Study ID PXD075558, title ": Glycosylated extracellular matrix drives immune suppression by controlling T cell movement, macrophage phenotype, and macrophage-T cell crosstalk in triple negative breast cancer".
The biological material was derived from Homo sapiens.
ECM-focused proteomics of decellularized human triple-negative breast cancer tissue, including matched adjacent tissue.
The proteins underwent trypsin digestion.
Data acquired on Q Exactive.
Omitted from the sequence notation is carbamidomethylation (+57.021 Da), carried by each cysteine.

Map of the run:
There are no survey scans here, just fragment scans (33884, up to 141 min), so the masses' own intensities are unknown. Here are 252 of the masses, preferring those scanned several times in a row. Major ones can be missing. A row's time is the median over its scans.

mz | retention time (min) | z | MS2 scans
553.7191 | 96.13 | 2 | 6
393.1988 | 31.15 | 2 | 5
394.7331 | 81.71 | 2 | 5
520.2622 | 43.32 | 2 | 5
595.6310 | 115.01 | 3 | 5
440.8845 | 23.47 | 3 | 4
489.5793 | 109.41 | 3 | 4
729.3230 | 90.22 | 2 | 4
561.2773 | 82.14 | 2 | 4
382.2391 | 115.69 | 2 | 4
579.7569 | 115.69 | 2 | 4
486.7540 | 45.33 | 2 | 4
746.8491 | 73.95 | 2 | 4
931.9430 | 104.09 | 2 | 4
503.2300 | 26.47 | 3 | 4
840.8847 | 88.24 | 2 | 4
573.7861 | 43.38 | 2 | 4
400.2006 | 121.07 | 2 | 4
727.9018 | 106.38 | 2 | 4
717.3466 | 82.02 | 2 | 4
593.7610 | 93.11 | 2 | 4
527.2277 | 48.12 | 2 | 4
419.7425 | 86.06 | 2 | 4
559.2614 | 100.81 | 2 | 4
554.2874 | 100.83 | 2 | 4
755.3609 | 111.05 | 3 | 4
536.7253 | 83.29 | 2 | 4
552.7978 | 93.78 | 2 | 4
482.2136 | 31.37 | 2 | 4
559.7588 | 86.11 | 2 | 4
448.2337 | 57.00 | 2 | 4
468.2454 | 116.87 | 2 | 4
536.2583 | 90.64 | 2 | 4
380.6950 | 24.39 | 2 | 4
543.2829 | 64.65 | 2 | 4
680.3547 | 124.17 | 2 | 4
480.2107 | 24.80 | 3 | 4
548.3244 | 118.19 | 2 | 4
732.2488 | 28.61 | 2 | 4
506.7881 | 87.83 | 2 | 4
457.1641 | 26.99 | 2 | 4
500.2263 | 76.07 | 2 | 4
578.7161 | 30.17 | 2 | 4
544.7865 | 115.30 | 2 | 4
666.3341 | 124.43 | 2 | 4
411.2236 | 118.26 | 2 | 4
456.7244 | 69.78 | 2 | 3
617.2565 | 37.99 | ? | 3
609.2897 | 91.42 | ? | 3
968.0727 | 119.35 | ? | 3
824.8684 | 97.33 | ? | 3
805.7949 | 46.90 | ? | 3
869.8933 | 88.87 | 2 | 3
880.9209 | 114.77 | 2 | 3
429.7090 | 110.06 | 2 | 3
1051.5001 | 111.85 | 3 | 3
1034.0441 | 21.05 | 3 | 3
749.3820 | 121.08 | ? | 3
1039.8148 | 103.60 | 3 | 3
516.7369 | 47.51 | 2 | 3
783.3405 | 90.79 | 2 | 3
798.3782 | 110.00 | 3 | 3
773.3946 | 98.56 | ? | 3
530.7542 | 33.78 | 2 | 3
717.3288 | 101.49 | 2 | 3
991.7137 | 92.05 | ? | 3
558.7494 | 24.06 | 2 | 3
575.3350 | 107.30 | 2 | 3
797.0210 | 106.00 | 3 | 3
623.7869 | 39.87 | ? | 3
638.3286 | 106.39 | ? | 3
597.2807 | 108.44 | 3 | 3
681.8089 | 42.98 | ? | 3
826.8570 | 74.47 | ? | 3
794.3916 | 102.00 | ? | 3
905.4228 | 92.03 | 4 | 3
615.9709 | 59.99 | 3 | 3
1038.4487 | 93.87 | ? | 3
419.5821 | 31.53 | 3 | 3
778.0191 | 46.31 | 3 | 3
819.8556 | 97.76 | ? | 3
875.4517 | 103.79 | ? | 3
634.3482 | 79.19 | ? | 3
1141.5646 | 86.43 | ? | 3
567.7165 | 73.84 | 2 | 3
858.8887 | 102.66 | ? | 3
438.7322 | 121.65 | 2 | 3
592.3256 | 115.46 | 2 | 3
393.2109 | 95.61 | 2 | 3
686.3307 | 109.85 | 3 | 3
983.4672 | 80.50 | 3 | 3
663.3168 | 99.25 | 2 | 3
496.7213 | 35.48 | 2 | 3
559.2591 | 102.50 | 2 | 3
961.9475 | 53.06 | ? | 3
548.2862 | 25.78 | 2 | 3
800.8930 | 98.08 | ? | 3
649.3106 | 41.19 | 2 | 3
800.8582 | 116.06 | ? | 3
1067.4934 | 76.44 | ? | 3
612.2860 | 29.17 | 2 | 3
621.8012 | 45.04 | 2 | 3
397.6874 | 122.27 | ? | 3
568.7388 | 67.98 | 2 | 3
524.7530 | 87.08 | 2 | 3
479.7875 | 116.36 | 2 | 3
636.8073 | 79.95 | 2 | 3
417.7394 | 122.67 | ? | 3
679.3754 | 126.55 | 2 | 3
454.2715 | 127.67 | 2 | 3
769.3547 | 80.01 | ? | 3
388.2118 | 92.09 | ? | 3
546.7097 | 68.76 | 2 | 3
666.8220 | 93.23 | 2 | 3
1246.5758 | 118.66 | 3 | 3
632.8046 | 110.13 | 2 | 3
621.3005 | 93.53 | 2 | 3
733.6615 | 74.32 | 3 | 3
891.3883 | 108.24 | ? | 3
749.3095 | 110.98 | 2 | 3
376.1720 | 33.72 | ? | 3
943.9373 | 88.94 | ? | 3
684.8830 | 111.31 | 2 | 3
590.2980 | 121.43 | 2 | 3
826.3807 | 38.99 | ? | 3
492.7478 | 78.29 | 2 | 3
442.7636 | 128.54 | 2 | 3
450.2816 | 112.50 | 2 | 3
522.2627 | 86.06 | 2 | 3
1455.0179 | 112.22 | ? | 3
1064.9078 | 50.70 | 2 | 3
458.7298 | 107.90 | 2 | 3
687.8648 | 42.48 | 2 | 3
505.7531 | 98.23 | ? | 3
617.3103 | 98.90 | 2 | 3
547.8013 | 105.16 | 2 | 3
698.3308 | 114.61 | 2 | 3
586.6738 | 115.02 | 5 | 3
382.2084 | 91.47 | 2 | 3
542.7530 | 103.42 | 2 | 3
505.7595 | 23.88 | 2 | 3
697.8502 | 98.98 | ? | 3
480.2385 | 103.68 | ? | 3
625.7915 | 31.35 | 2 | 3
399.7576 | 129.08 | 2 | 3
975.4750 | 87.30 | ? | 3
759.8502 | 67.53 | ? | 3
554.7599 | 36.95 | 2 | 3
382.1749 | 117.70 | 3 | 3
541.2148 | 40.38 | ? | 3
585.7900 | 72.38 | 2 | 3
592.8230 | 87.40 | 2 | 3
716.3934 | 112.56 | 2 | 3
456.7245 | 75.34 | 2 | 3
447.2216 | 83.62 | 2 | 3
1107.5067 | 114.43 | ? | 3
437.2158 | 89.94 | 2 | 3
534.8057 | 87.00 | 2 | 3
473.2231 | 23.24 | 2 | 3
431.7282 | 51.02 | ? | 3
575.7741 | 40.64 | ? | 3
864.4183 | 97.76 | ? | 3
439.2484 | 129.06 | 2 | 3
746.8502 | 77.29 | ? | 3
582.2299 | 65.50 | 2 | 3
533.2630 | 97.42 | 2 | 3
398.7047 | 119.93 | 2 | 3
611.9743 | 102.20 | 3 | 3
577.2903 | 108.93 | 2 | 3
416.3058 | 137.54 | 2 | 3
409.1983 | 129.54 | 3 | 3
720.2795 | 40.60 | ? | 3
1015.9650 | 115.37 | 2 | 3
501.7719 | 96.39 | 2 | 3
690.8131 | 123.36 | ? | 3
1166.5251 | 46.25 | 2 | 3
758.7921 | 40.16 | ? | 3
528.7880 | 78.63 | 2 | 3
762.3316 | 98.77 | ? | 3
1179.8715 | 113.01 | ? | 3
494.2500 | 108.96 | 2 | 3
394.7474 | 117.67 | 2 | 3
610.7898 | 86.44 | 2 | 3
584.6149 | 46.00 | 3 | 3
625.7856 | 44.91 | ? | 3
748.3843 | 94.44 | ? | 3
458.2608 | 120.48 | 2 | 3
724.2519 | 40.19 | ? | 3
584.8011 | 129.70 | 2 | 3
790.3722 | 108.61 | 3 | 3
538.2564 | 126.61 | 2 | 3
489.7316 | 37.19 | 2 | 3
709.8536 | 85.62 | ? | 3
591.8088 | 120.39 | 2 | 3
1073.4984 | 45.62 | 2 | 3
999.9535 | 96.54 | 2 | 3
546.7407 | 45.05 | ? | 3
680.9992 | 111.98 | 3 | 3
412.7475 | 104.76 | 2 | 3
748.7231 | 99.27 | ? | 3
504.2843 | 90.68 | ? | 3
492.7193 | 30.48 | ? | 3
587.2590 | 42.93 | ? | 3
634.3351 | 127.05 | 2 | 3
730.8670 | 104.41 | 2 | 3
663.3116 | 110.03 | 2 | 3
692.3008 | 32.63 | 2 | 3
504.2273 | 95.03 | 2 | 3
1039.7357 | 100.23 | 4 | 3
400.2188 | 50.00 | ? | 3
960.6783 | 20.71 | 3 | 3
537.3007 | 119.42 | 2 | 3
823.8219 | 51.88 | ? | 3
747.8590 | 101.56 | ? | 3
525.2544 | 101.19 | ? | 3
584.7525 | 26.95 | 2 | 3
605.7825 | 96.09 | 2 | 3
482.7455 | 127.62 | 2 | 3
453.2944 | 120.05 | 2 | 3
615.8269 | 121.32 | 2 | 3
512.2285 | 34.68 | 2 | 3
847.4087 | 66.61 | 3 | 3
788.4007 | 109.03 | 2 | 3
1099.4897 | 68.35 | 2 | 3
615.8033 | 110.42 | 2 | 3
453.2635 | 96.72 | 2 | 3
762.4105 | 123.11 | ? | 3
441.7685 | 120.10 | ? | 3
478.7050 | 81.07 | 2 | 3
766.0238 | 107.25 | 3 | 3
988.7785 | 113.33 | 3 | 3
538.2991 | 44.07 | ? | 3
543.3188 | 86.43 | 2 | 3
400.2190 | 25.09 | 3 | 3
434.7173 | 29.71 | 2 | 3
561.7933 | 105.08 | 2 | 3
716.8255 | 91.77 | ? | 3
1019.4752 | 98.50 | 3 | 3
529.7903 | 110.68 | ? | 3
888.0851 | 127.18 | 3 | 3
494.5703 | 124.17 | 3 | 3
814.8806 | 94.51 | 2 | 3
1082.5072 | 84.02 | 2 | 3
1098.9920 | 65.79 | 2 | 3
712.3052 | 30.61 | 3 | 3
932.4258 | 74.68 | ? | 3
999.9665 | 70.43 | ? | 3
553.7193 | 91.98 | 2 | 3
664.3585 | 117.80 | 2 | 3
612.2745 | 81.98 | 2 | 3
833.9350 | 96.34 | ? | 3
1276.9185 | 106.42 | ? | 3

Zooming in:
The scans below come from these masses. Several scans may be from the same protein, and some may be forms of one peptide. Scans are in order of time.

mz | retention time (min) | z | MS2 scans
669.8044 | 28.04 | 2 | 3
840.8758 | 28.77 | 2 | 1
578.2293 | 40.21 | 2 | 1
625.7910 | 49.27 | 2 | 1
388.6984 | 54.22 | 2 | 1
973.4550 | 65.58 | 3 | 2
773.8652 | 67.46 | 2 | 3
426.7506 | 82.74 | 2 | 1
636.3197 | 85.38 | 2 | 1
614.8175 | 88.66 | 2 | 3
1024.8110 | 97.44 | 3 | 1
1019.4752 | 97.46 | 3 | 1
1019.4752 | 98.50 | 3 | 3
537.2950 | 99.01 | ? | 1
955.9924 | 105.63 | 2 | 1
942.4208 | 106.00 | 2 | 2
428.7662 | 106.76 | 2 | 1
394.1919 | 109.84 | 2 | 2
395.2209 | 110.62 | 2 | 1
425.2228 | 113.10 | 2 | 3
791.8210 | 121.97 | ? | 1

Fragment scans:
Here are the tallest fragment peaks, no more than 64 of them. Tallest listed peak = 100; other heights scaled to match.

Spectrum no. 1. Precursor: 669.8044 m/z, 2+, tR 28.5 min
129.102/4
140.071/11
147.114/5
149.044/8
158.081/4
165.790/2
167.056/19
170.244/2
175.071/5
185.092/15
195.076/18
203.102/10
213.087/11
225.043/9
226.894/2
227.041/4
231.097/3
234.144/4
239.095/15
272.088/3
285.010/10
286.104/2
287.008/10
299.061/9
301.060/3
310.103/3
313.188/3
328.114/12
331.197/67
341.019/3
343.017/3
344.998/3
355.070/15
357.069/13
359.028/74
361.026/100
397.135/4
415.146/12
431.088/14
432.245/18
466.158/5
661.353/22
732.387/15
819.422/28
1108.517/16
Likeliest peptide: ETDSSSASAATPSK [99%]
From: Ubiquitin carboxyl-terminal hydrolase 14 (USP14, P54578)
Identified fragments: 129.102 -> y1-H2O, 147.114 -> y1, 203.102 -> a2, 213.087 -> b2-H2O, 231.097 -> b2, 234.144 -> y2, 313.188 -> y3-H2O, 328.114 -> b3-H2O, 331.197 -> y3, 415.146 -> b4-H2O, 432.245 -> y4, 661.353 -> y7, 732.387 -> y8, 819.422 -> y9, 1108.517 -> y12

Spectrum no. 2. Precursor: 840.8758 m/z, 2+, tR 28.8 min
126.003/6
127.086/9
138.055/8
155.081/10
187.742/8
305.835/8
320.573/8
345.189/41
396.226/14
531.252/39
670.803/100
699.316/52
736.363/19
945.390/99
Likeliest peptide: GPEGPP(+15.99)GKP(+15.99)GEDGEP(+15.99)GR [35%]
From: Collagen alpha-2(V) chain (COL5A2, P05997), if the peptide is right
Identified fragments: 127.086 -> a2, 155.081 -> b2, 345.189 -> y3, 396.226 -> int(PP(+15.99)GK), 531.252 -> y5, 670.803 -> y13++, 699.316 -> y14++, 736.363 -> b8, 945.390 -> y9

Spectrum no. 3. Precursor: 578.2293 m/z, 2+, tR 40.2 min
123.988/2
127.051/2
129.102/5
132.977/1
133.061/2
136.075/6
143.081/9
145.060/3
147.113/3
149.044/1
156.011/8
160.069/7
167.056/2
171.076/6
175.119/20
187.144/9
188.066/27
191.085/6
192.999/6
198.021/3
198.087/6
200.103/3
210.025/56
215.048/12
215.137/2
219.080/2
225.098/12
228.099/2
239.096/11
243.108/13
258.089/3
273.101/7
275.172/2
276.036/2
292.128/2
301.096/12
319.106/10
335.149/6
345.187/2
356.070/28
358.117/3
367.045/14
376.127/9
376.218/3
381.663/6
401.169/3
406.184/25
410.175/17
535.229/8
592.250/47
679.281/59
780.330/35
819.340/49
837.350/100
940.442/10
Likeliest peptide: (+43.01)-GSMGTSGEACR [75%]
From: Basement membrane-specific heparan sulfate proteoglycan core protein (HSPG2, P98160), if the peptide is right
Identified fragments: 127.051 -> int(SG-H2O), 145.060 -> int(SG), 160.069 -> a2, 175.119 -> y1, 188.066 -> b2, 191.085 -> int(SM-CO), 219.080 -> int(SM), 301.096 -> b3-H2O, 319.106 -> b3, 335.149 -> y2, 358.117 -> b4-H2O, 376.127 -> b4, 381.663 -> y7-H2O++, 406.184 -> y3, 410.175 -> y8-H2O++, 535.229 -> y4, 592.250 -> y5, 679.281 -> y6, 780.330 -> y7, 819.340 -> y8-H2O, 837.350 -> y8

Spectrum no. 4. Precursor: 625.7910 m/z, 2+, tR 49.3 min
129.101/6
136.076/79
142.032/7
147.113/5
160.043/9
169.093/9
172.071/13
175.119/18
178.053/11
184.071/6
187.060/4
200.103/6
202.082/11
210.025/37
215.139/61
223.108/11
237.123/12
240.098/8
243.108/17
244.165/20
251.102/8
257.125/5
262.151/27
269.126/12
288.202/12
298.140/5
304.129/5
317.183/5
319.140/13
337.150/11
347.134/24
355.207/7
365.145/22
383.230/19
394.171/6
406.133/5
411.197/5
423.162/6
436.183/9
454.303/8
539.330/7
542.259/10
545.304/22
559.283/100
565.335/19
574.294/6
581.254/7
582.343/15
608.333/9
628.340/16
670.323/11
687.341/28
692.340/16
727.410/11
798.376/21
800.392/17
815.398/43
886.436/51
Likeliest peptide: (+43.01)-ASYAQQPAESR [85%]
From: Basement membrane-specific heparan sulfate proteoglycan core protein (HSPG2, P98160)
Identified fragments: 136.076 -> imm. Y, 175.119 -> y1, 184.071 -> b2-H2O, 200.103 -> int(AQ), 202.082 -> b2, 223.108 -> int(SY-CO), 251.102 -> int(SY), 257.125 -> int(QQ), 262.151 -> y2, 298.140 -> int(PAE), 337.150 -> a3, 347.134 -> b3-H2O, 365.145 -> b3, 436.183 -> b4, 542.259 -> y5-NH3, 559.283 -> y5, 687.341 -> y6, 798.376 -> y7-NH3, 815.398 -> y7, 886.436 -> y8

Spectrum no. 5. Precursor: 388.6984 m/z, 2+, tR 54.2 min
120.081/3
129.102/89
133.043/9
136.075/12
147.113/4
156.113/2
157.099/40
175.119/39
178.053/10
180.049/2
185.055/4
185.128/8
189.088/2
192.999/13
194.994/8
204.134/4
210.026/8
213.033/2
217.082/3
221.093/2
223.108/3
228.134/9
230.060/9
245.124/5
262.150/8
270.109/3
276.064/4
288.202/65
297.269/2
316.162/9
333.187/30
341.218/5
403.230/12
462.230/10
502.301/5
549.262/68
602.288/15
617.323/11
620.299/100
Likeliest peptide: (+43.01)-IASEASR [90%]
From: Histone H2B type 1-L (H2BC13, Q99880) (or a close relative)
Identified fragments: 129.102 -> a1, 157.099 -> b1, 175.119 -> y1, 189.088 -> int(SE-CO), 217.082 -> int(SE), 223.108 -> y4-NH3++, 228.134 -> b2, 245.124 -> y2-NH3, 262.150 -> y2, 316.162 -> y3-NH3, 333.187 -> y3, 462.230 -> y4, 549.262 -> y5, 620.299 -> y6

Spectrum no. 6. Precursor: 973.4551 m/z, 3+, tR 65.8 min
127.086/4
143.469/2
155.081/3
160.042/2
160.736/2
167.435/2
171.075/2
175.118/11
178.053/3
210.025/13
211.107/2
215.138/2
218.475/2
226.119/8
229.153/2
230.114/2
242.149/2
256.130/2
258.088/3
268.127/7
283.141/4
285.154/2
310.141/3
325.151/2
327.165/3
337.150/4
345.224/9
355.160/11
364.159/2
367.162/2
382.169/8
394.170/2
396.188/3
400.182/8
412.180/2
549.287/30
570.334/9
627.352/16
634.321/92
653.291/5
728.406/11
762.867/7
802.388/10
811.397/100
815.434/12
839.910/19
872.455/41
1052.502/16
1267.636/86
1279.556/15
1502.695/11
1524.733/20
Likeliest peptide: GPTGSP(+15.99)GTSGPP(+15.99)GSAGPP(+15.99)GSP(+15.99)GPQGSTGPQGIR [70%]
From: Collagen alpha-2(V) chain (COL5A2, P05997), if the peptide is right
Identified fragments: 127.086 -> a2, 155.081 -> b2, 171.075 -> int(P(+15.99)G), 175.118 -> y1, 211.107 -> int(PP(+15.99)), 226.119 -> int(PQ), 256.130 -> b3, 268.127 -> int(GPP(+15.99)), 283.141 -> int(GPQ), 325.151 -> int(GPP(+15.99)G), 345.224 -> y3, 355.160 -> int(SGPP(+15.99)), 382.169 -> b5-H2O, 396.188 -> int(P(+15.99)GPQ), 400.182 -> b5, 549.287 -> y11++, 570.334 -> y5, 627.352 -> y6, 634.321 -> y13++, 653.291 -> b8-H2O, 728.406 -> y7, 762.867 -> y16++, 802.388 -> y17-H2O++, 811.397 -> y17++, 815.434 -> y8, 839.910 -> y18++, 872.455 -> y9, 1052.502 -> y23++, 1267.636 -> y13, 1279.556 -> b16-H2O, 1524.733 -> y16

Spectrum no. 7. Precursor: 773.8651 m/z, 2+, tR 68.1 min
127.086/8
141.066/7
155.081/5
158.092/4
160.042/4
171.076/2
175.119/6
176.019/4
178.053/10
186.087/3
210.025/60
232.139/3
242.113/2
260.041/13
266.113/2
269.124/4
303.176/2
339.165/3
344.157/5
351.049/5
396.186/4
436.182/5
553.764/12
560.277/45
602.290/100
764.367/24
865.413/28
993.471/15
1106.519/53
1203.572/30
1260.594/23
Likeliest peptide: GTQGPP(+15.99)GATGFP(+15.99)GSAGR [75%]
From: Collagen alpha-2(V) chain (COL5A2, P05997), if the peptide is right
Identified fragments: 127.086 -> int(GP-CO), 141.066 -> b2-H2O, 155.081 -> int(GP), 158.092 -> y1-NH3, 171.076 -> int(P(+15.99)G), 175.119 -> y1, 186.087 -> int(QG), 232.139 -> y2, 242.113 -> int(P(+15.99)GA), 269.124 -> b3-H2O, 303.176 -> y3, 339.165 -> int(PP(+15.99)GA), 344.157 -> b4, 396.186 -> int(QGPP(+15.99)), 553.764 -> y12++, 560.277 -> y6, 602.290 -> y13++, 764.367 -> y8, 865.413 -> y9, 993.471 -> y11, 1106.519 -> y12, 1203.572 -> y13, 1260.594 -> y14

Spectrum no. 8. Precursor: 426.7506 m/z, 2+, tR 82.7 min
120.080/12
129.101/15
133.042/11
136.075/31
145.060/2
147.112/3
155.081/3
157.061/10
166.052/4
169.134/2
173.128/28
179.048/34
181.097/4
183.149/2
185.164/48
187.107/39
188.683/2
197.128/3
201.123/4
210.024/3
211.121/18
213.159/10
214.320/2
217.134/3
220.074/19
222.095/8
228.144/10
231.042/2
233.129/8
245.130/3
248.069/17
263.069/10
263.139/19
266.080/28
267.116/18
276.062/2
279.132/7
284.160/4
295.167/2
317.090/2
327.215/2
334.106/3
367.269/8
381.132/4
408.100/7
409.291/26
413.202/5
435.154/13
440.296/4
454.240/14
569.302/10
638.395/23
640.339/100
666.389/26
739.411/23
Likeliest peptide: LVARPEPA [99%]
From: Fascin (FSCN1, Q16658)
Identified fragments: 185.164 -> a2, 187.107 -> y2, 213.159 -> b2, 327.215 -> int(VAR), 413.202 -> y4, 440.296 -> b4, 454.240 -> int(ARPE), 569.302 -> y5, 638.395 -> a6, 640.339 -> y6, 666.389 -> b6, 739.411 -> y7

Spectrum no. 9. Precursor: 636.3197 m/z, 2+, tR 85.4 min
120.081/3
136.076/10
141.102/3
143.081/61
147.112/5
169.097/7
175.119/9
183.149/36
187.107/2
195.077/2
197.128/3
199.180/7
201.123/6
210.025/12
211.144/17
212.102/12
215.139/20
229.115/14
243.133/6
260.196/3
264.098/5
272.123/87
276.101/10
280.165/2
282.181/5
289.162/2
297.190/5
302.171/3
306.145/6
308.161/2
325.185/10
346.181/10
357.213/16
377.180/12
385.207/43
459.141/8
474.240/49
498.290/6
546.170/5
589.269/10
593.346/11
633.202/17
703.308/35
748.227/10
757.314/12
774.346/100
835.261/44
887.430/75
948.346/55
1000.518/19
Likeliest peptide: (+43.01)-VEIIANDQGNR [60%]; or (+43.01)-VEILANDQGNR [30%]
From: Endoplasmic reticulum chaperone BiP (HSPA5, P11021) (or a close relative)
Identified fragments for the first candidate: 143.081 -> b1, 175.119 -> y1, 215.139 -> int(EI-CO), 243.133 -> int(EI), 272.123 -> b2, 289.162 -> y2, 346.181 -> y3, 357.213 -> a3, 385.207 -> b3, 474.240 -> y4, 498.290 -> b4, 589.269 -> y5, 703.308 -> y6, 757.314 -> y7-NH3, 774.346 -> y7, 887.430 -> y8, 1000.518 -> y9

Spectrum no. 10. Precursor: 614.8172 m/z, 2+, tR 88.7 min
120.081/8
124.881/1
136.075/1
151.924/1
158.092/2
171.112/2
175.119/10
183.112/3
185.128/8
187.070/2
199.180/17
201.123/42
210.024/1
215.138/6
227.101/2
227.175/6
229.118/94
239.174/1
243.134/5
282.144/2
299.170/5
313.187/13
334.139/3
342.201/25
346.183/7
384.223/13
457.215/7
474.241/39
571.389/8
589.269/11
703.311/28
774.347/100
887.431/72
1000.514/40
Likeliest peptide: VEIIANDQGNR [75%]; or VEILANDQGNR [25%]
From: Endoplasmic reticulum chaperone BiP (HSPA5, P11021) (or a close relative)
Identified fragments for the first candidate: 158.092 -> y1-NH3, 175.119 -> y1, 185.128 -> int(IA), 199.180 -> int(II-CO), 201.123 -> a2, 215.138 -> int(EI-CO), 227.175 -> int(II), 229.118 -> b2, 243.134 -> int(EI), 299.170 -> int(IAN), 342.201 -> b3, 346.183 -> y3, 457.215 -> y4-NH3, 474.241 -> y4, 589.269 -> y5, 703.311 -> y6, 774.347 -> y7, 887.431 -> y8, 1000.514 -> y9

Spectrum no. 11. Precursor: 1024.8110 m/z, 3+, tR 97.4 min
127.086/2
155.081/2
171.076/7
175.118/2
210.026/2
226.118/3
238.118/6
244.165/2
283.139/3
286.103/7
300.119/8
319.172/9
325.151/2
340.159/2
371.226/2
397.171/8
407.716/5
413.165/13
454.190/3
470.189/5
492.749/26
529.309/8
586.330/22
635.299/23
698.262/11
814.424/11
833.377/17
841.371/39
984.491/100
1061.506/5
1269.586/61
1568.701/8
Likeliest peptide: GPQGLQGQQGGAGP(+15.99)TGPP(+15.99)GEP(+15.99)GDP(+15.99)GPMGPIGSR [20%]; or GPQGLQGQQGGAGPTGP(+15.99)P(+15.99)GEP(+15.99)GDP(+15.99)GPMGPIGSR [15%]
From: Collagen alpha-2(V) chain (COL5A2, P05997), if the peptide is right
Identified fragments for the first candidate: 127.086 -> a2, 155.081 -> b2, 171.076 -> int(GP(+15.99)), 175.118 -> y1, 226.118 -> int(PQ), 283.139 -> b3, 286.103 -> int(P(+15.99)GD), 300.119 -> int(P(+15.99)GE), 319.172 -> y3, 325.151 -> int(GPP(+15.99)G), 340.159 -> b4, 397.171 -> int(PP(+15.99)GE), 407.716 -> y8++, 413.165 -> int(P(+15.99)GEP(+15.99)), 470.189 -> int(P(+15.99)GEP(+15.99)G), 492.749 -> y10++, 529.309 -> y5, 586.330 -> y6, 635.299 -> y13++, 814.424 -> y8, 833.377 -> y17++, 984.491 -> y10, 1061.506 -> b12-H2O, 1269.586 -> y13, 1568.701 -> y16

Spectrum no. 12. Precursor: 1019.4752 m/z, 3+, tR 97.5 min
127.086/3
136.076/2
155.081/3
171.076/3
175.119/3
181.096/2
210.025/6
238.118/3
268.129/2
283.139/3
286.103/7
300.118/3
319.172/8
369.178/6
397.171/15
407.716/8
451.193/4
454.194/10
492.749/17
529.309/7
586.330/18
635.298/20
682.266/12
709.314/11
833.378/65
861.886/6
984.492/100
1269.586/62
Likeliest peptide: GPQGLQGQQGGAGPTGPP(+15.99)GEP(+15.99)GDP(+15.99)GPMGPIGSR [35%]
From: Collagen alpha-2(V) chain (COL5A2, P05997), if the peptide is right
Identified fragments: 127.086 -> a2, 155.081 -> b2, 171.076 -> int(P(+15.99)G), 175.119 -> y1, 268.129 -> int(GPP(+15.99)), 283.139 -> b3, 286.103 -> int(P(+15.99)GD), 300.118 -> int(P(+15.99)GE), 319.172 -> y3, 369.178 -> int(TGPP(+15.99)), 397.171 -> int(PP(+15.99)GE), 407.716 -> y8++, 492.749 -> y10++, 529.309 -> y5, 586.330 -> y6, 635.298 -> y13++, 833.378 -> y17++, 861.886 -> y18++, 984.492 -> y10, 1269.586 -> y13

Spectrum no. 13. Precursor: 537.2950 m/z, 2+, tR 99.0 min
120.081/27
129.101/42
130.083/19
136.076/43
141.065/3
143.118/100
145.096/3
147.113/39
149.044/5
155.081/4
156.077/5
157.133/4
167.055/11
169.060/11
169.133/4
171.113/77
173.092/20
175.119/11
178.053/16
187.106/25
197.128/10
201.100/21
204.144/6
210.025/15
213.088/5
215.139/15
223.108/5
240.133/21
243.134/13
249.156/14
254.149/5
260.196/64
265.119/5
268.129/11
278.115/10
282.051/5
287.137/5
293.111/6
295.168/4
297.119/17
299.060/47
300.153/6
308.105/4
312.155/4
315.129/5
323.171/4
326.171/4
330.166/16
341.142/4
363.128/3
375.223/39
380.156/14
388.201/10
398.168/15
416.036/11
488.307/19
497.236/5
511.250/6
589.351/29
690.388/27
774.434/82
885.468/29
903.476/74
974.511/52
Likeliest peptide: VAEGQTLDLK [99%]
From: Basement membrane-specific heparan sulfate proteoglycan core protein (HSPG2, P98160)
Identified fragments: 129.101 -> y1-H2O, 143.118 -> a2, 147.113 -> y1, 171.113 -> b2, 197.128 -> int(TL-H2O), 215.139 -> int(TL), 260.196 -> y2, 287.137 -> int(GQT), 297.119 -> int(EGQ-H2O), 300.153 -> b3, 312.155 -> int(TLD-H2O), 315.129 -> int(EGQ), 330.166 -> int(TLD), 375.223 -> y3, 488.307 -> y4, 589.351 -> y5, 774.434 -> y7, 885.468 -> y8-H2O, 903.476 -> y8, 974.511 -> y9

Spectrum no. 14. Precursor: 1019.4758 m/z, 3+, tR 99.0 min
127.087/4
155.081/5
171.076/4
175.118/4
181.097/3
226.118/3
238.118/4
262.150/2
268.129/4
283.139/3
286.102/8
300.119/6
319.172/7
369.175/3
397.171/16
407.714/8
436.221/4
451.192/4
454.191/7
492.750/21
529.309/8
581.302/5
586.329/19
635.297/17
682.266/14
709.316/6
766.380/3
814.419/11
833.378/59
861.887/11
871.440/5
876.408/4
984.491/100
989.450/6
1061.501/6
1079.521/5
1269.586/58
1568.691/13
Likeliest peptide: GPQGLQGQQGGAGPTGPP(+15.99)GEP(+15.99)GDP(+15.99)GPMGPIGSR [70%]
From: Collagen alpha-2(V) chain (COL5A2, P05997), if the peptide is right
Identified fragments: 127.087 -> a2, 155.081 -> b2, 171.076 -> int(P(+15.99)G), 175.118 -> y1, 226.118 -> int(PQ), 262.150 -> y2, 268.129 -> int(GPP(+15.99)), 283.139 -> b3, 286.102 -> int(P(+15.99)GD), 300.119 -> int(P(+15.99)GE), 319.172 -> y3, 369.175 -> int(TGPP(+15.99)), 397.171 -> int(PP(+15.99)GE), 407.714 -> y8++, 436.221 -> y9++, 492.750 -> y10++, 529.309 -> y5, 581.302 -> b6, 586.329 -> y6, 635.297 -> y13++, 766.380 -> b8, 814.419 -> y8, 833.378 -> y17++, 861.887 -> y18++, 871.440 -> y9, 984.491 -> y10, 989.450 -> y21++, 1061.501 -> b12-H2O, 1079.521 -> b12, 1269.586 -> y13, 1568.691 -> y16

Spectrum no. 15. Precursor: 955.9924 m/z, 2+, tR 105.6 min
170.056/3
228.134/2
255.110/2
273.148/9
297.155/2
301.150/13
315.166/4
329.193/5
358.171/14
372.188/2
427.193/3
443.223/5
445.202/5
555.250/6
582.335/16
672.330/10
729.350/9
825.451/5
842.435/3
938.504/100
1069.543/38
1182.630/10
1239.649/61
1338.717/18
Likeliest peptide: (+43.01)-SGLGSQVGLMP(+15.99)GSVGPVGPR [90%]
From: Collagen alpha-2(V) chain (COL5A2, P05997)
Identified fragments: 170.056 -> b2-H2O, 228.134 -> int(QV), 297.155 -> int(SQV-H2O), 301.150 -> b3, 315.166 -> int(SQV), 329.193 -> y3, 358.171 -> b4, 372.188 -> int(GSQV), 427.193 -> b5-H2O, 445.202 -> b5, 555.250 -> b6-H2O, 582.335 -> y6, 672.330 -> b7, 729.350 -> b8, 825.451 -> y9, 842.435 -> b9, 938.504 -> y10, 1069.543 -> y11, 1182.630 -> y12, 1239.649 -> y13, 1338.717 -> y14

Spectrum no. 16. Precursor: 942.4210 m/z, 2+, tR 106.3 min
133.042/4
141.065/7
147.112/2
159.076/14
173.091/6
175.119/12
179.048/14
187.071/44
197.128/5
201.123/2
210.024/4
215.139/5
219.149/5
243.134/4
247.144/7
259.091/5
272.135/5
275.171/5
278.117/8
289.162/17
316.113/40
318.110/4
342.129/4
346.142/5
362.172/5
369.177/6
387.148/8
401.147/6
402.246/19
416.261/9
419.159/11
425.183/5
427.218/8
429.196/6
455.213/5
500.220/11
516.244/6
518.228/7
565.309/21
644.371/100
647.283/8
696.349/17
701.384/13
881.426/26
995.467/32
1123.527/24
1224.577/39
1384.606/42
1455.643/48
Likeliest peptide: GEEIACTQNGQMYLNR [99%]
From: Collagen alpha-2(V) chain (COL5A2, P05997)
Identified fragments: 133.042 -> imm. C(cam), 159.076 -> a2, 175.119 -> y1, 187.071 -> b2, 215.139 -> int(EI-CO), 243.134 -> int(EI), 259.091 -> int(EE), 272.135 -> y2-NH3, 289.162 -> y2, 316.113 -> b3, 402.246 -> y3, 429.196 -> b4, 565.309 -> y4, 696.349 -> y5, 881.426 -> y7, 995.467 -> y8, 1123.527 -> y9, 1224.577 -> y10, 1384.606 -> y11, 1455.643 -> y12

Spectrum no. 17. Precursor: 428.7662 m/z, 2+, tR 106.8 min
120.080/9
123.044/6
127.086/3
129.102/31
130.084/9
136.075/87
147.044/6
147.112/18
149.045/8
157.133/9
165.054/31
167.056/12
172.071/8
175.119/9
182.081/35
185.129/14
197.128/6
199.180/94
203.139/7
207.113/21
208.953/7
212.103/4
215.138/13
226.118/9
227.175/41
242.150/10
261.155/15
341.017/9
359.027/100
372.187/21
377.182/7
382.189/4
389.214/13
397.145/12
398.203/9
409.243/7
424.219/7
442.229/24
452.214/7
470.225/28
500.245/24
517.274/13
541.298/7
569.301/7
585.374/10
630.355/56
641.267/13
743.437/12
Likeliest peptide: LLIQQNK [98%]
From: Procollagen-lysine,2-oxoglutarate 5-dioxygenase 1 (PLOD1, Q02809) (or a close relative)
Identified fragments: 129.102 -> y1-H2O, 130.084 -> y1-NH3, 147.112 -> y1, 199.180 -> a2, 227.175 -> b2, 261.155 -> y2, 372.187 -> y3-NH3, 389.214 -> y3, 500.245 -> y4-NH3, 517.274 -> y4, 630.355 -> y5, 743.437 -> y6

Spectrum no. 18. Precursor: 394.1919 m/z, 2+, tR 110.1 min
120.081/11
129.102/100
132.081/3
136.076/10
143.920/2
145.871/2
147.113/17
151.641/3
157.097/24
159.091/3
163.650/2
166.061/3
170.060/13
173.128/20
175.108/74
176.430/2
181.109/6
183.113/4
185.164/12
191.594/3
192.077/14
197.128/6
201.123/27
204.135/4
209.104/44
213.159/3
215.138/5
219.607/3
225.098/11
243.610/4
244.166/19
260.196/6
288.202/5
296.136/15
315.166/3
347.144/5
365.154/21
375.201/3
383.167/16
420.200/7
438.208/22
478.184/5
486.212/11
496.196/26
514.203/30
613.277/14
Likeliest peptide: AHSSMVGV [95%]
From: Phosphoglycerate kinase 1 (PGK1, P00558) (or a close relative)
Identified fragments: 157.097 -> y2-H2O, 175.108 -> y2, 181.109 -> a2, 209.104 -> b2, 296.136 -> b3, 365.154 -> b4-H2O, 383.167 -> b4, 486.212 -> a5, 496.196 -> b5-H2O, 514.203 -> b5, 613.277 -> b6

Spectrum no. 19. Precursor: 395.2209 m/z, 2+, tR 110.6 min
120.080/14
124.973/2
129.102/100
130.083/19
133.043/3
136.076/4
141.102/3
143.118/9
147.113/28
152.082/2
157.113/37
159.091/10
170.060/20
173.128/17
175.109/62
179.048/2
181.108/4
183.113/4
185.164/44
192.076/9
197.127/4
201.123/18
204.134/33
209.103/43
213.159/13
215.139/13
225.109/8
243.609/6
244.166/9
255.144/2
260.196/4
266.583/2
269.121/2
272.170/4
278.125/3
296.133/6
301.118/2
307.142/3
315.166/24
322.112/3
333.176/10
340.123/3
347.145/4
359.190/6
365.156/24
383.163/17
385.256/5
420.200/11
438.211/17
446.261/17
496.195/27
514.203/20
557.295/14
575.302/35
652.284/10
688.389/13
Likeliest peptide: TLEIQ(+0.98)GK [99%]
From: Ras-related protein Rab-43 (RAB43, Q86YS6)
Identified fragments: 129.102 -> y1-H2O, 147.113 -> y1, 197.127 -> b2-H2O, 204.134 -> y2, 215.139 -> b2, 315.166 -> y3-H2O, 333.176 -> y3, 446.261 -> y4, 557.295 -> y5-H2O, 575.302 -> y5, 688.389 -> y6

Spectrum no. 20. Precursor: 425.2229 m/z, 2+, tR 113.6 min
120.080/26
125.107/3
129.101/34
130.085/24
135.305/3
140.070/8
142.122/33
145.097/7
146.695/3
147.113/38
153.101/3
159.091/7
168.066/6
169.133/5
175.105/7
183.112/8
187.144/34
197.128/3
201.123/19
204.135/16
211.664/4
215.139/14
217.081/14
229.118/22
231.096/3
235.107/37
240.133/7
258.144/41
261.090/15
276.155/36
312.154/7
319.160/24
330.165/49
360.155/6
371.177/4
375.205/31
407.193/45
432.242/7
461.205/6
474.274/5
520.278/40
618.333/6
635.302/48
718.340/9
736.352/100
Likeliest peptide: ITDLMEK [99%]
From: Myeloid cell nuclear differentiation antigen (MNDA, P41218)
Identified fragments: 129.101 -> y1-H2O, 130.085 -> y1-NH3, 147.113 -> y1, 187.144 -> a2, 197.128 -> b2-H2O, 201.123 -> int(DL-CO), 215.139 -> b2, 217.081 -> int(TD), 229.118 -> int(DL), 258.144 -> y2-H2O, 261.090 -> int(ME), 276.155 -> y2, 312.154 -> b3-H2O, 330.165 -> b3, 360.155 -> int(DLM), 407.193 -> y3, 461.205 -> int(TDLM), 520.278 -> y4, 635.302 -> y5, 718.340 -> y6-H2O, 736.352 -> y6

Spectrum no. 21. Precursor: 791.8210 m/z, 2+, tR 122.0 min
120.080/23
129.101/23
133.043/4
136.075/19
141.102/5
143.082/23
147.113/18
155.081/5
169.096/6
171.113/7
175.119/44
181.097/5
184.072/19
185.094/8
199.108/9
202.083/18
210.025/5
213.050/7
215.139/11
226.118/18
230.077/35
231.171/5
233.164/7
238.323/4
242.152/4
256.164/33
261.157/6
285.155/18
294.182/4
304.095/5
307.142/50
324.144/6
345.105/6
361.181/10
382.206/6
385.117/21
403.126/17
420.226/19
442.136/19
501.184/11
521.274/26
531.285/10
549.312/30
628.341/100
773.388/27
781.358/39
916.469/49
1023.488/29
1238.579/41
Likeliest peptide: NDDDNDIMETLCK [99%]
From: Secreted frizzled-related protein 2 (SFRP2, Q96HF1)
Identified fragments: 129.101 -> y1-H2O, 133.043 -> imm. C(cam), 147.113 -> y1, 202.083 -> a2, 213.050 -> b2-NH3, 230.077 -> b2, 307.142 -> y2, 345.105 -> b3, 420.226 -> y3, 521.274 -> y4, 781.358 -> y6

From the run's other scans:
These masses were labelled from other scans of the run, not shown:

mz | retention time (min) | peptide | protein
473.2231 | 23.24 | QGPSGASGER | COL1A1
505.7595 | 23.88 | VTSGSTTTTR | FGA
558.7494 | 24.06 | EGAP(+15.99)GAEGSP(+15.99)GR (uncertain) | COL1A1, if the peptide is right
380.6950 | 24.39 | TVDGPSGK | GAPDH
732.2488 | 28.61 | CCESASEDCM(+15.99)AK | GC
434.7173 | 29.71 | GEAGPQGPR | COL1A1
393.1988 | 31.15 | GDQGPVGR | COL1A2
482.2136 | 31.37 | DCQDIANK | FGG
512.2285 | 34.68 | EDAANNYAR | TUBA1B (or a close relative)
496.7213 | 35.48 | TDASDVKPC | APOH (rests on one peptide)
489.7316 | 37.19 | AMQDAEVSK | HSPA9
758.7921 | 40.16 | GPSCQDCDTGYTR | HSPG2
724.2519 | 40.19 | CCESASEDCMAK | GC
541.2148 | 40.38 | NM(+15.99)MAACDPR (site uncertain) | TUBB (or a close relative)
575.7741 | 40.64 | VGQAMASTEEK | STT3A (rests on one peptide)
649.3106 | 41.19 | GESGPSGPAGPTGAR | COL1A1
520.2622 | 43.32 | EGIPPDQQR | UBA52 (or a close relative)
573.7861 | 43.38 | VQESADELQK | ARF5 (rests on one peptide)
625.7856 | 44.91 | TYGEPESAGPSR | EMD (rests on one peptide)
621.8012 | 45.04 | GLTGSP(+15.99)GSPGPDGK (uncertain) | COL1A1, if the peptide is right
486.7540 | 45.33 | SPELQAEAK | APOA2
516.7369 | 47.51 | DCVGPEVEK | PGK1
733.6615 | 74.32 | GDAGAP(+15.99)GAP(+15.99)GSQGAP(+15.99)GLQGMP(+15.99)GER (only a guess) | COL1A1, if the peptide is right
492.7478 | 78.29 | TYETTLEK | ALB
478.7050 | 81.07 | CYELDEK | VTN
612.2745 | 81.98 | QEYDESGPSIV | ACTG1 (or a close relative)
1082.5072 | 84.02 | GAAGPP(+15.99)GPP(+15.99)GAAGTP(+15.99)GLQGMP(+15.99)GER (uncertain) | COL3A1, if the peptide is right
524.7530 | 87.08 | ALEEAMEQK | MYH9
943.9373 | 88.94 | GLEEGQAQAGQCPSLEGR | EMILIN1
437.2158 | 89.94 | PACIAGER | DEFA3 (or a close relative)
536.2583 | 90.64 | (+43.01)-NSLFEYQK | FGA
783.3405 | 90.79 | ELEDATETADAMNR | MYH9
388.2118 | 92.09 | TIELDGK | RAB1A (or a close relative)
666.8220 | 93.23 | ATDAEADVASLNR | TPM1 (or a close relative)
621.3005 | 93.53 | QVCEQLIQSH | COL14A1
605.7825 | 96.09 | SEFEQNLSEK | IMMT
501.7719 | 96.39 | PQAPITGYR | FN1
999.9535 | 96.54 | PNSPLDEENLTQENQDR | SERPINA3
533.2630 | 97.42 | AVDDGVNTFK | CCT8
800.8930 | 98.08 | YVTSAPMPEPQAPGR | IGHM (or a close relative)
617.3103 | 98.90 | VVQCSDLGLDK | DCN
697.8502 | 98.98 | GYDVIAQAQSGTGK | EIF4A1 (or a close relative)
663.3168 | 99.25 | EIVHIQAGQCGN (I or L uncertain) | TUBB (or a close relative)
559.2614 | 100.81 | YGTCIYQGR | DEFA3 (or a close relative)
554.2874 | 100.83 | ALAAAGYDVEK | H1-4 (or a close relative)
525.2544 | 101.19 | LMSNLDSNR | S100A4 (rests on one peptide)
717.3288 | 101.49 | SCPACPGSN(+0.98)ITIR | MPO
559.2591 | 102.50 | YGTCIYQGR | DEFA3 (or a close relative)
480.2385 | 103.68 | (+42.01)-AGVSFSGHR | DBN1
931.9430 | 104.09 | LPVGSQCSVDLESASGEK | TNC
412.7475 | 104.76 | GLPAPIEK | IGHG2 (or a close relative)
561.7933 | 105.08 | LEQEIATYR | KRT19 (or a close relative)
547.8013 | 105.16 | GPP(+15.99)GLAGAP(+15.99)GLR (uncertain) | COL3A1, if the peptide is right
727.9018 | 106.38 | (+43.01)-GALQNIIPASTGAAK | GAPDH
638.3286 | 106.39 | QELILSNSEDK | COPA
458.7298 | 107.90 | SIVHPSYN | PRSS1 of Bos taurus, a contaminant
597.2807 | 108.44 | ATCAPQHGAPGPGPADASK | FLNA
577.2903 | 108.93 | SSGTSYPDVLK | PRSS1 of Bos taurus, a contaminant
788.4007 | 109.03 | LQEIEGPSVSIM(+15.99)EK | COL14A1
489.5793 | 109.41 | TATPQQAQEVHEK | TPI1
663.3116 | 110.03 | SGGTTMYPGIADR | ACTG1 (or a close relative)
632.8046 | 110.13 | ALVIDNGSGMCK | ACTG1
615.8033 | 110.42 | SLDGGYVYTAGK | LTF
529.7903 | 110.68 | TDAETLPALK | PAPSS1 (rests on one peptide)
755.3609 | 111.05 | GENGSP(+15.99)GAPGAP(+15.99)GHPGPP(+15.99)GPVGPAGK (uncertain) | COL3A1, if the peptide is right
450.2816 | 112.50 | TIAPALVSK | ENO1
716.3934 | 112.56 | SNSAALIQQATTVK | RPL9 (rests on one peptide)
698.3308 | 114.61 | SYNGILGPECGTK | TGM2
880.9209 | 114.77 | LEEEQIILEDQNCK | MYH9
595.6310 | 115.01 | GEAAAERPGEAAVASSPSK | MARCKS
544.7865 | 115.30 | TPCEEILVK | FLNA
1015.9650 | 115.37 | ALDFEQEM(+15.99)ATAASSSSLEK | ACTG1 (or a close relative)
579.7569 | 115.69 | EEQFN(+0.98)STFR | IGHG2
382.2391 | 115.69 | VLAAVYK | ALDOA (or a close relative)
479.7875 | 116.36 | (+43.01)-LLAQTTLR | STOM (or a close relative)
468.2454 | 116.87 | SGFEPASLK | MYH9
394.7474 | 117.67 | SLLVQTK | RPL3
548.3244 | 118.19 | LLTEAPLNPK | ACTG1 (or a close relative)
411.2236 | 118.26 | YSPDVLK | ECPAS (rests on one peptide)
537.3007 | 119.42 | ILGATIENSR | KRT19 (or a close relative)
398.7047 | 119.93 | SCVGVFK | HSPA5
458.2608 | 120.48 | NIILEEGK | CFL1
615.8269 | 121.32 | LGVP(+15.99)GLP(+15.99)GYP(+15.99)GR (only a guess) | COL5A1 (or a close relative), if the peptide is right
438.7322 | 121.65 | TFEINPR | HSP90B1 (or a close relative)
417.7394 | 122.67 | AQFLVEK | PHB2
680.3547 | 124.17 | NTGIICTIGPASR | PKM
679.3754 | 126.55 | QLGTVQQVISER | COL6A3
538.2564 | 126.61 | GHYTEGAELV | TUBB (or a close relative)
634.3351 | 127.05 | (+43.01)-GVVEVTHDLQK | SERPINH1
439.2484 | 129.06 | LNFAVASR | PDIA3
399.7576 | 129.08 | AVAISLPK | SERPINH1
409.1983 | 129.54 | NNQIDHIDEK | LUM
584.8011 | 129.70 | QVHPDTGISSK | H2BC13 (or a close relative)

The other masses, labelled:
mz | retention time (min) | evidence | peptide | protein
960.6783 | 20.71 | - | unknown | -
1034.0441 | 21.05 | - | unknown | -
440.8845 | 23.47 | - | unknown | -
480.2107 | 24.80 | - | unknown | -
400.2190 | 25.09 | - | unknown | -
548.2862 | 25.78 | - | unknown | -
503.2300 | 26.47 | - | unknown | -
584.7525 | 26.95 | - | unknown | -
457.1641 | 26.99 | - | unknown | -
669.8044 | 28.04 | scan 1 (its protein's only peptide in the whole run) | ETDSSSASAATPSK | USP14 (rests on one peptide)
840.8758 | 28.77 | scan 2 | GPEGPP(+15.99)GKP(+15.99)GEDGEP(+15.99)GR (only a guess) | COL5A2, if the peptide is right
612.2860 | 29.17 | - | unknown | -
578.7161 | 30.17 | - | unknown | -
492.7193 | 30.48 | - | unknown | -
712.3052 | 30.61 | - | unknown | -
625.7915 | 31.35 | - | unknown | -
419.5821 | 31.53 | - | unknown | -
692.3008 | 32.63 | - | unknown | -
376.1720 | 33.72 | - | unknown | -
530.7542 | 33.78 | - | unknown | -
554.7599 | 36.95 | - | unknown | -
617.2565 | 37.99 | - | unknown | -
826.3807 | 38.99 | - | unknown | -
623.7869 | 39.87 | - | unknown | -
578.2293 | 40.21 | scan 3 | (+43.01)-GSMGTSGEACR (uncertain) | HSPG2, if the peptide is right
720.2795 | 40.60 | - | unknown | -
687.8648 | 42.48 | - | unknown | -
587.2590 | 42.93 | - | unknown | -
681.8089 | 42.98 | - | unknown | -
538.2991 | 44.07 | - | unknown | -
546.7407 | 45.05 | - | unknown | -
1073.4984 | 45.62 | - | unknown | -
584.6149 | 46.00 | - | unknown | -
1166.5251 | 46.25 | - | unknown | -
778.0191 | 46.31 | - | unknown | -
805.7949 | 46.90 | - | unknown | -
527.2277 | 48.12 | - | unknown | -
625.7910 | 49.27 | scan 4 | (+43.01)-ASYAQQPAESR | HSPG2
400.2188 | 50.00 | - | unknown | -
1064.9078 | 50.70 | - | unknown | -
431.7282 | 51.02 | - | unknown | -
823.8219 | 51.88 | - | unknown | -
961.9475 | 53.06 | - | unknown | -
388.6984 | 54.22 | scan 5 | (+43.01)-IASEASR | H2BC13 (or a close relative)
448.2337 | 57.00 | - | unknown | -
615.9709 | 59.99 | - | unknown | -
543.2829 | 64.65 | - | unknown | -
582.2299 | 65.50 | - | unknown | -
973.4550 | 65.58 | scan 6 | GPTGSP(+15.99)GTSGPP(+15.99)GSAGPP(+15.99)GSP(+15.99)GPQGSTGPQGIR (uncertain) | COL5A2, if the peptide is right
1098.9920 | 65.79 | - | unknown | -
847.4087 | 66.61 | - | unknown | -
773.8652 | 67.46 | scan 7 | GTQGPP(+15.99)GATGFP(+15.99)GSAGR (uncertain) | COL5A2, if the peptide is right
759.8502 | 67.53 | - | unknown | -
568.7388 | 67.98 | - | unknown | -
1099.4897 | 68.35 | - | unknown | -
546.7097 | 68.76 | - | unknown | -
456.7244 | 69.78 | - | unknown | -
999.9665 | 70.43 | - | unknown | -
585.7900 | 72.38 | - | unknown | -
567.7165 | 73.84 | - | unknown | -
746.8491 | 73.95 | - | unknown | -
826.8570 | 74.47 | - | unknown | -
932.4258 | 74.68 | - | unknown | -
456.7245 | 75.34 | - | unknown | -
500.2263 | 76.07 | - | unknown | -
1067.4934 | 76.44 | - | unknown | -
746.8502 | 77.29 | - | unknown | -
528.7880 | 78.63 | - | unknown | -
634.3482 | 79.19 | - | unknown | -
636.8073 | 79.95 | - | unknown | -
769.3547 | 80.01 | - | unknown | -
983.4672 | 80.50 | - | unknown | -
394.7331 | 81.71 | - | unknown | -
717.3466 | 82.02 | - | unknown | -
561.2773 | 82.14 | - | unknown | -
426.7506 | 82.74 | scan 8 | LVARPEPA | FSCN1
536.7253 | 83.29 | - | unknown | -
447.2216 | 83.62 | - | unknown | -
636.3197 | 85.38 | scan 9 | (+43.01)-VEIIANDQGNR (I or L uncertain) | HSPA5 (or a close relative)
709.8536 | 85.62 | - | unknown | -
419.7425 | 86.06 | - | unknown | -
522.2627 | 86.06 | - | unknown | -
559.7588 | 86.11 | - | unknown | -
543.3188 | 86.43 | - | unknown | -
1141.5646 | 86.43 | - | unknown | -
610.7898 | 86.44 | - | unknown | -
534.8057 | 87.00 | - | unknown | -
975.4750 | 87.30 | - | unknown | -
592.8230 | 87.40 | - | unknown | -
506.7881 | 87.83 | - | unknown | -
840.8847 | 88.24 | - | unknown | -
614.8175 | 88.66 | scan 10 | VEIIANDQGNR (I or L uncertain) | HSPA5 (or a close relative)
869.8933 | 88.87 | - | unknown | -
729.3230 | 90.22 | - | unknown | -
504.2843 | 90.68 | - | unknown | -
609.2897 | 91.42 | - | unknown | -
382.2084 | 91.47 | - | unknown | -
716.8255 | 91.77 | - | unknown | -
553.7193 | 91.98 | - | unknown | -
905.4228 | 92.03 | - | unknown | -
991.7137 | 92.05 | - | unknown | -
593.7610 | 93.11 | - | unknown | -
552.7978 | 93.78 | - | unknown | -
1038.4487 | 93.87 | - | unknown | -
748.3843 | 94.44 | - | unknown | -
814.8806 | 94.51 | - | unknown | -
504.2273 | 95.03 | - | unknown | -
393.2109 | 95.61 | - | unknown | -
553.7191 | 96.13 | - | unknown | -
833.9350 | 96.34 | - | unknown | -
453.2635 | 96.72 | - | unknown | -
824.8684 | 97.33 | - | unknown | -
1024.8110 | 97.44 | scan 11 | GPQGLQGQQGGAGP(+15.99)TGPP(+15.99)GEP(+15.99)GDP(+15.99)GPMGPIGSR (only a guess) | COL5A2, if the peptide is right
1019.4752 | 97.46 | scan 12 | GPQGLQGQQGGAGPTGPP(+15.99)GEP(+15.99)GDP(+15.99)GPMGPIGSR (only a guess) | COL5A2, if the peptide is right
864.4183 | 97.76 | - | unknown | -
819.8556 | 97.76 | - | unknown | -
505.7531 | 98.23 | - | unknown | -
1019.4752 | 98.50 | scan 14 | GPQGLQGQQGGAGPTGPP(+15.99)GEP(+15.99)GDP(+15.99)GPMGPIGSR (uncertain) | COL5A2, if the peptide is right
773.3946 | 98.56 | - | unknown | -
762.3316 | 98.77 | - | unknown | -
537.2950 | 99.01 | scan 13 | VAEGQTLDLK | HSPG2
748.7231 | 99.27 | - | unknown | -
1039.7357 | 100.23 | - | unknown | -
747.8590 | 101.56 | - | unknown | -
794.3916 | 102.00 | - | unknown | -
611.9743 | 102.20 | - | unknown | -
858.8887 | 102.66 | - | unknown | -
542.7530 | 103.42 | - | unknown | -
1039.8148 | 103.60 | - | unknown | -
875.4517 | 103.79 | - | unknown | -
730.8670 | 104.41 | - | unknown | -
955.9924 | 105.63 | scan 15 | (+43.01)-SGLGSQVGLMP(+15.99)GSVGPVGPR | COL5A2
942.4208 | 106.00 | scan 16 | GEEIACTQNGQMYLNR | COL5A2
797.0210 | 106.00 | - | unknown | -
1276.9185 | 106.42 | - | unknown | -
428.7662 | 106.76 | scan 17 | LLIQQNK | PLOD1 (or a close relative)
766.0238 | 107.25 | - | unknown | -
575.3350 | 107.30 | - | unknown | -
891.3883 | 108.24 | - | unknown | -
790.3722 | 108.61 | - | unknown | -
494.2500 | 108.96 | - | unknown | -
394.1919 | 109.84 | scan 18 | AHSSMVGV | PGK1 (or a close relative)
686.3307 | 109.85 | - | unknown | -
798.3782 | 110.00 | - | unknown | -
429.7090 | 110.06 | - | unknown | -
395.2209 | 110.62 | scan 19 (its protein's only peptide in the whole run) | TLEIQ(+0.98)GK | RAB43 (rests on one peptide)
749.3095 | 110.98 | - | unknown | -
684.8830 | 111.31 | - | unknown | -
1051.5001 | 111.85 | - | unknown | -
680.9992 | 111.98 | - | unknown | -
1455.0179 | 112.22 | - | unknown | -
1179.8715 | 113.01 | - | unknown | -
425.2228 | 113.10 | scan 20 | ITDLMEK | MNDA
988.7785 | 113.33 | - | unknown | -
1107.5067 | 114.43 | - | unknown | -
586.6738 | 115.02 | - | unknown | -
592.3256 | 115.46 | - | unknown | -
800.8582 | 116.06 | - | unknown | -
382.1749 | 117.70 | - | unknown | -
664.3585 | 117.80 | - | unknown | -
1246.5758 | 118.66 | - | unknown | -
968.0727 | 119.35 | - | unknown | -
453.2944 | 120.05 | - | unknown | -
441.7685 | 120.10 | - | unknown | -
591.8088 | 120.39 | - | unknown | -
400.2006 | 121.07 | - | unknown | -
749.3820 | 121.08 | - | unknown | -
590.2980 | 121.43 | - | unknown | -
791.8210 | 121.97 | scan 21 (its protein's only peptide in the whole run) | NDDDNDIMETLCK | SFRP2 (rests on one peptide)
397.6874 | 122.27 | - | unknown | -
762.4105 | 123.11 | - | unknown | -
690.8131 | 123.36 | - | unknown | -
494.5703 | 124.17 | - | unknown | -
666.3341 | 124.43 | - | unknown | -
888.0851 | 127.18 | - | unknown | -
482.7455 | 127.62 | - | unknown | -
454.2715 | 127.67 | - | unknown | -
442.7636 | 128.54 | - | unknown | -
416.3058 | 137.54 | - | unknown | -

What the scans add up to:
- Scans 4 and 13: 2 peptides of Basement membrane-specific heparan sulfate proteoglycan core protein (HSPG2, P98160). These scans cover residues 1091-1101 and 2838-2847 of its 4391 residues. Scan 3 may belong here too.
- Scans 15 and 16: 2 peptides of Collagen alpha-2(V) chain (COL5A2, P05997). These scans cover residues 36-51 and 202-221 of its 1499 residues. Scans 2, 6, 7, 11, 12 and 14 may belong here too.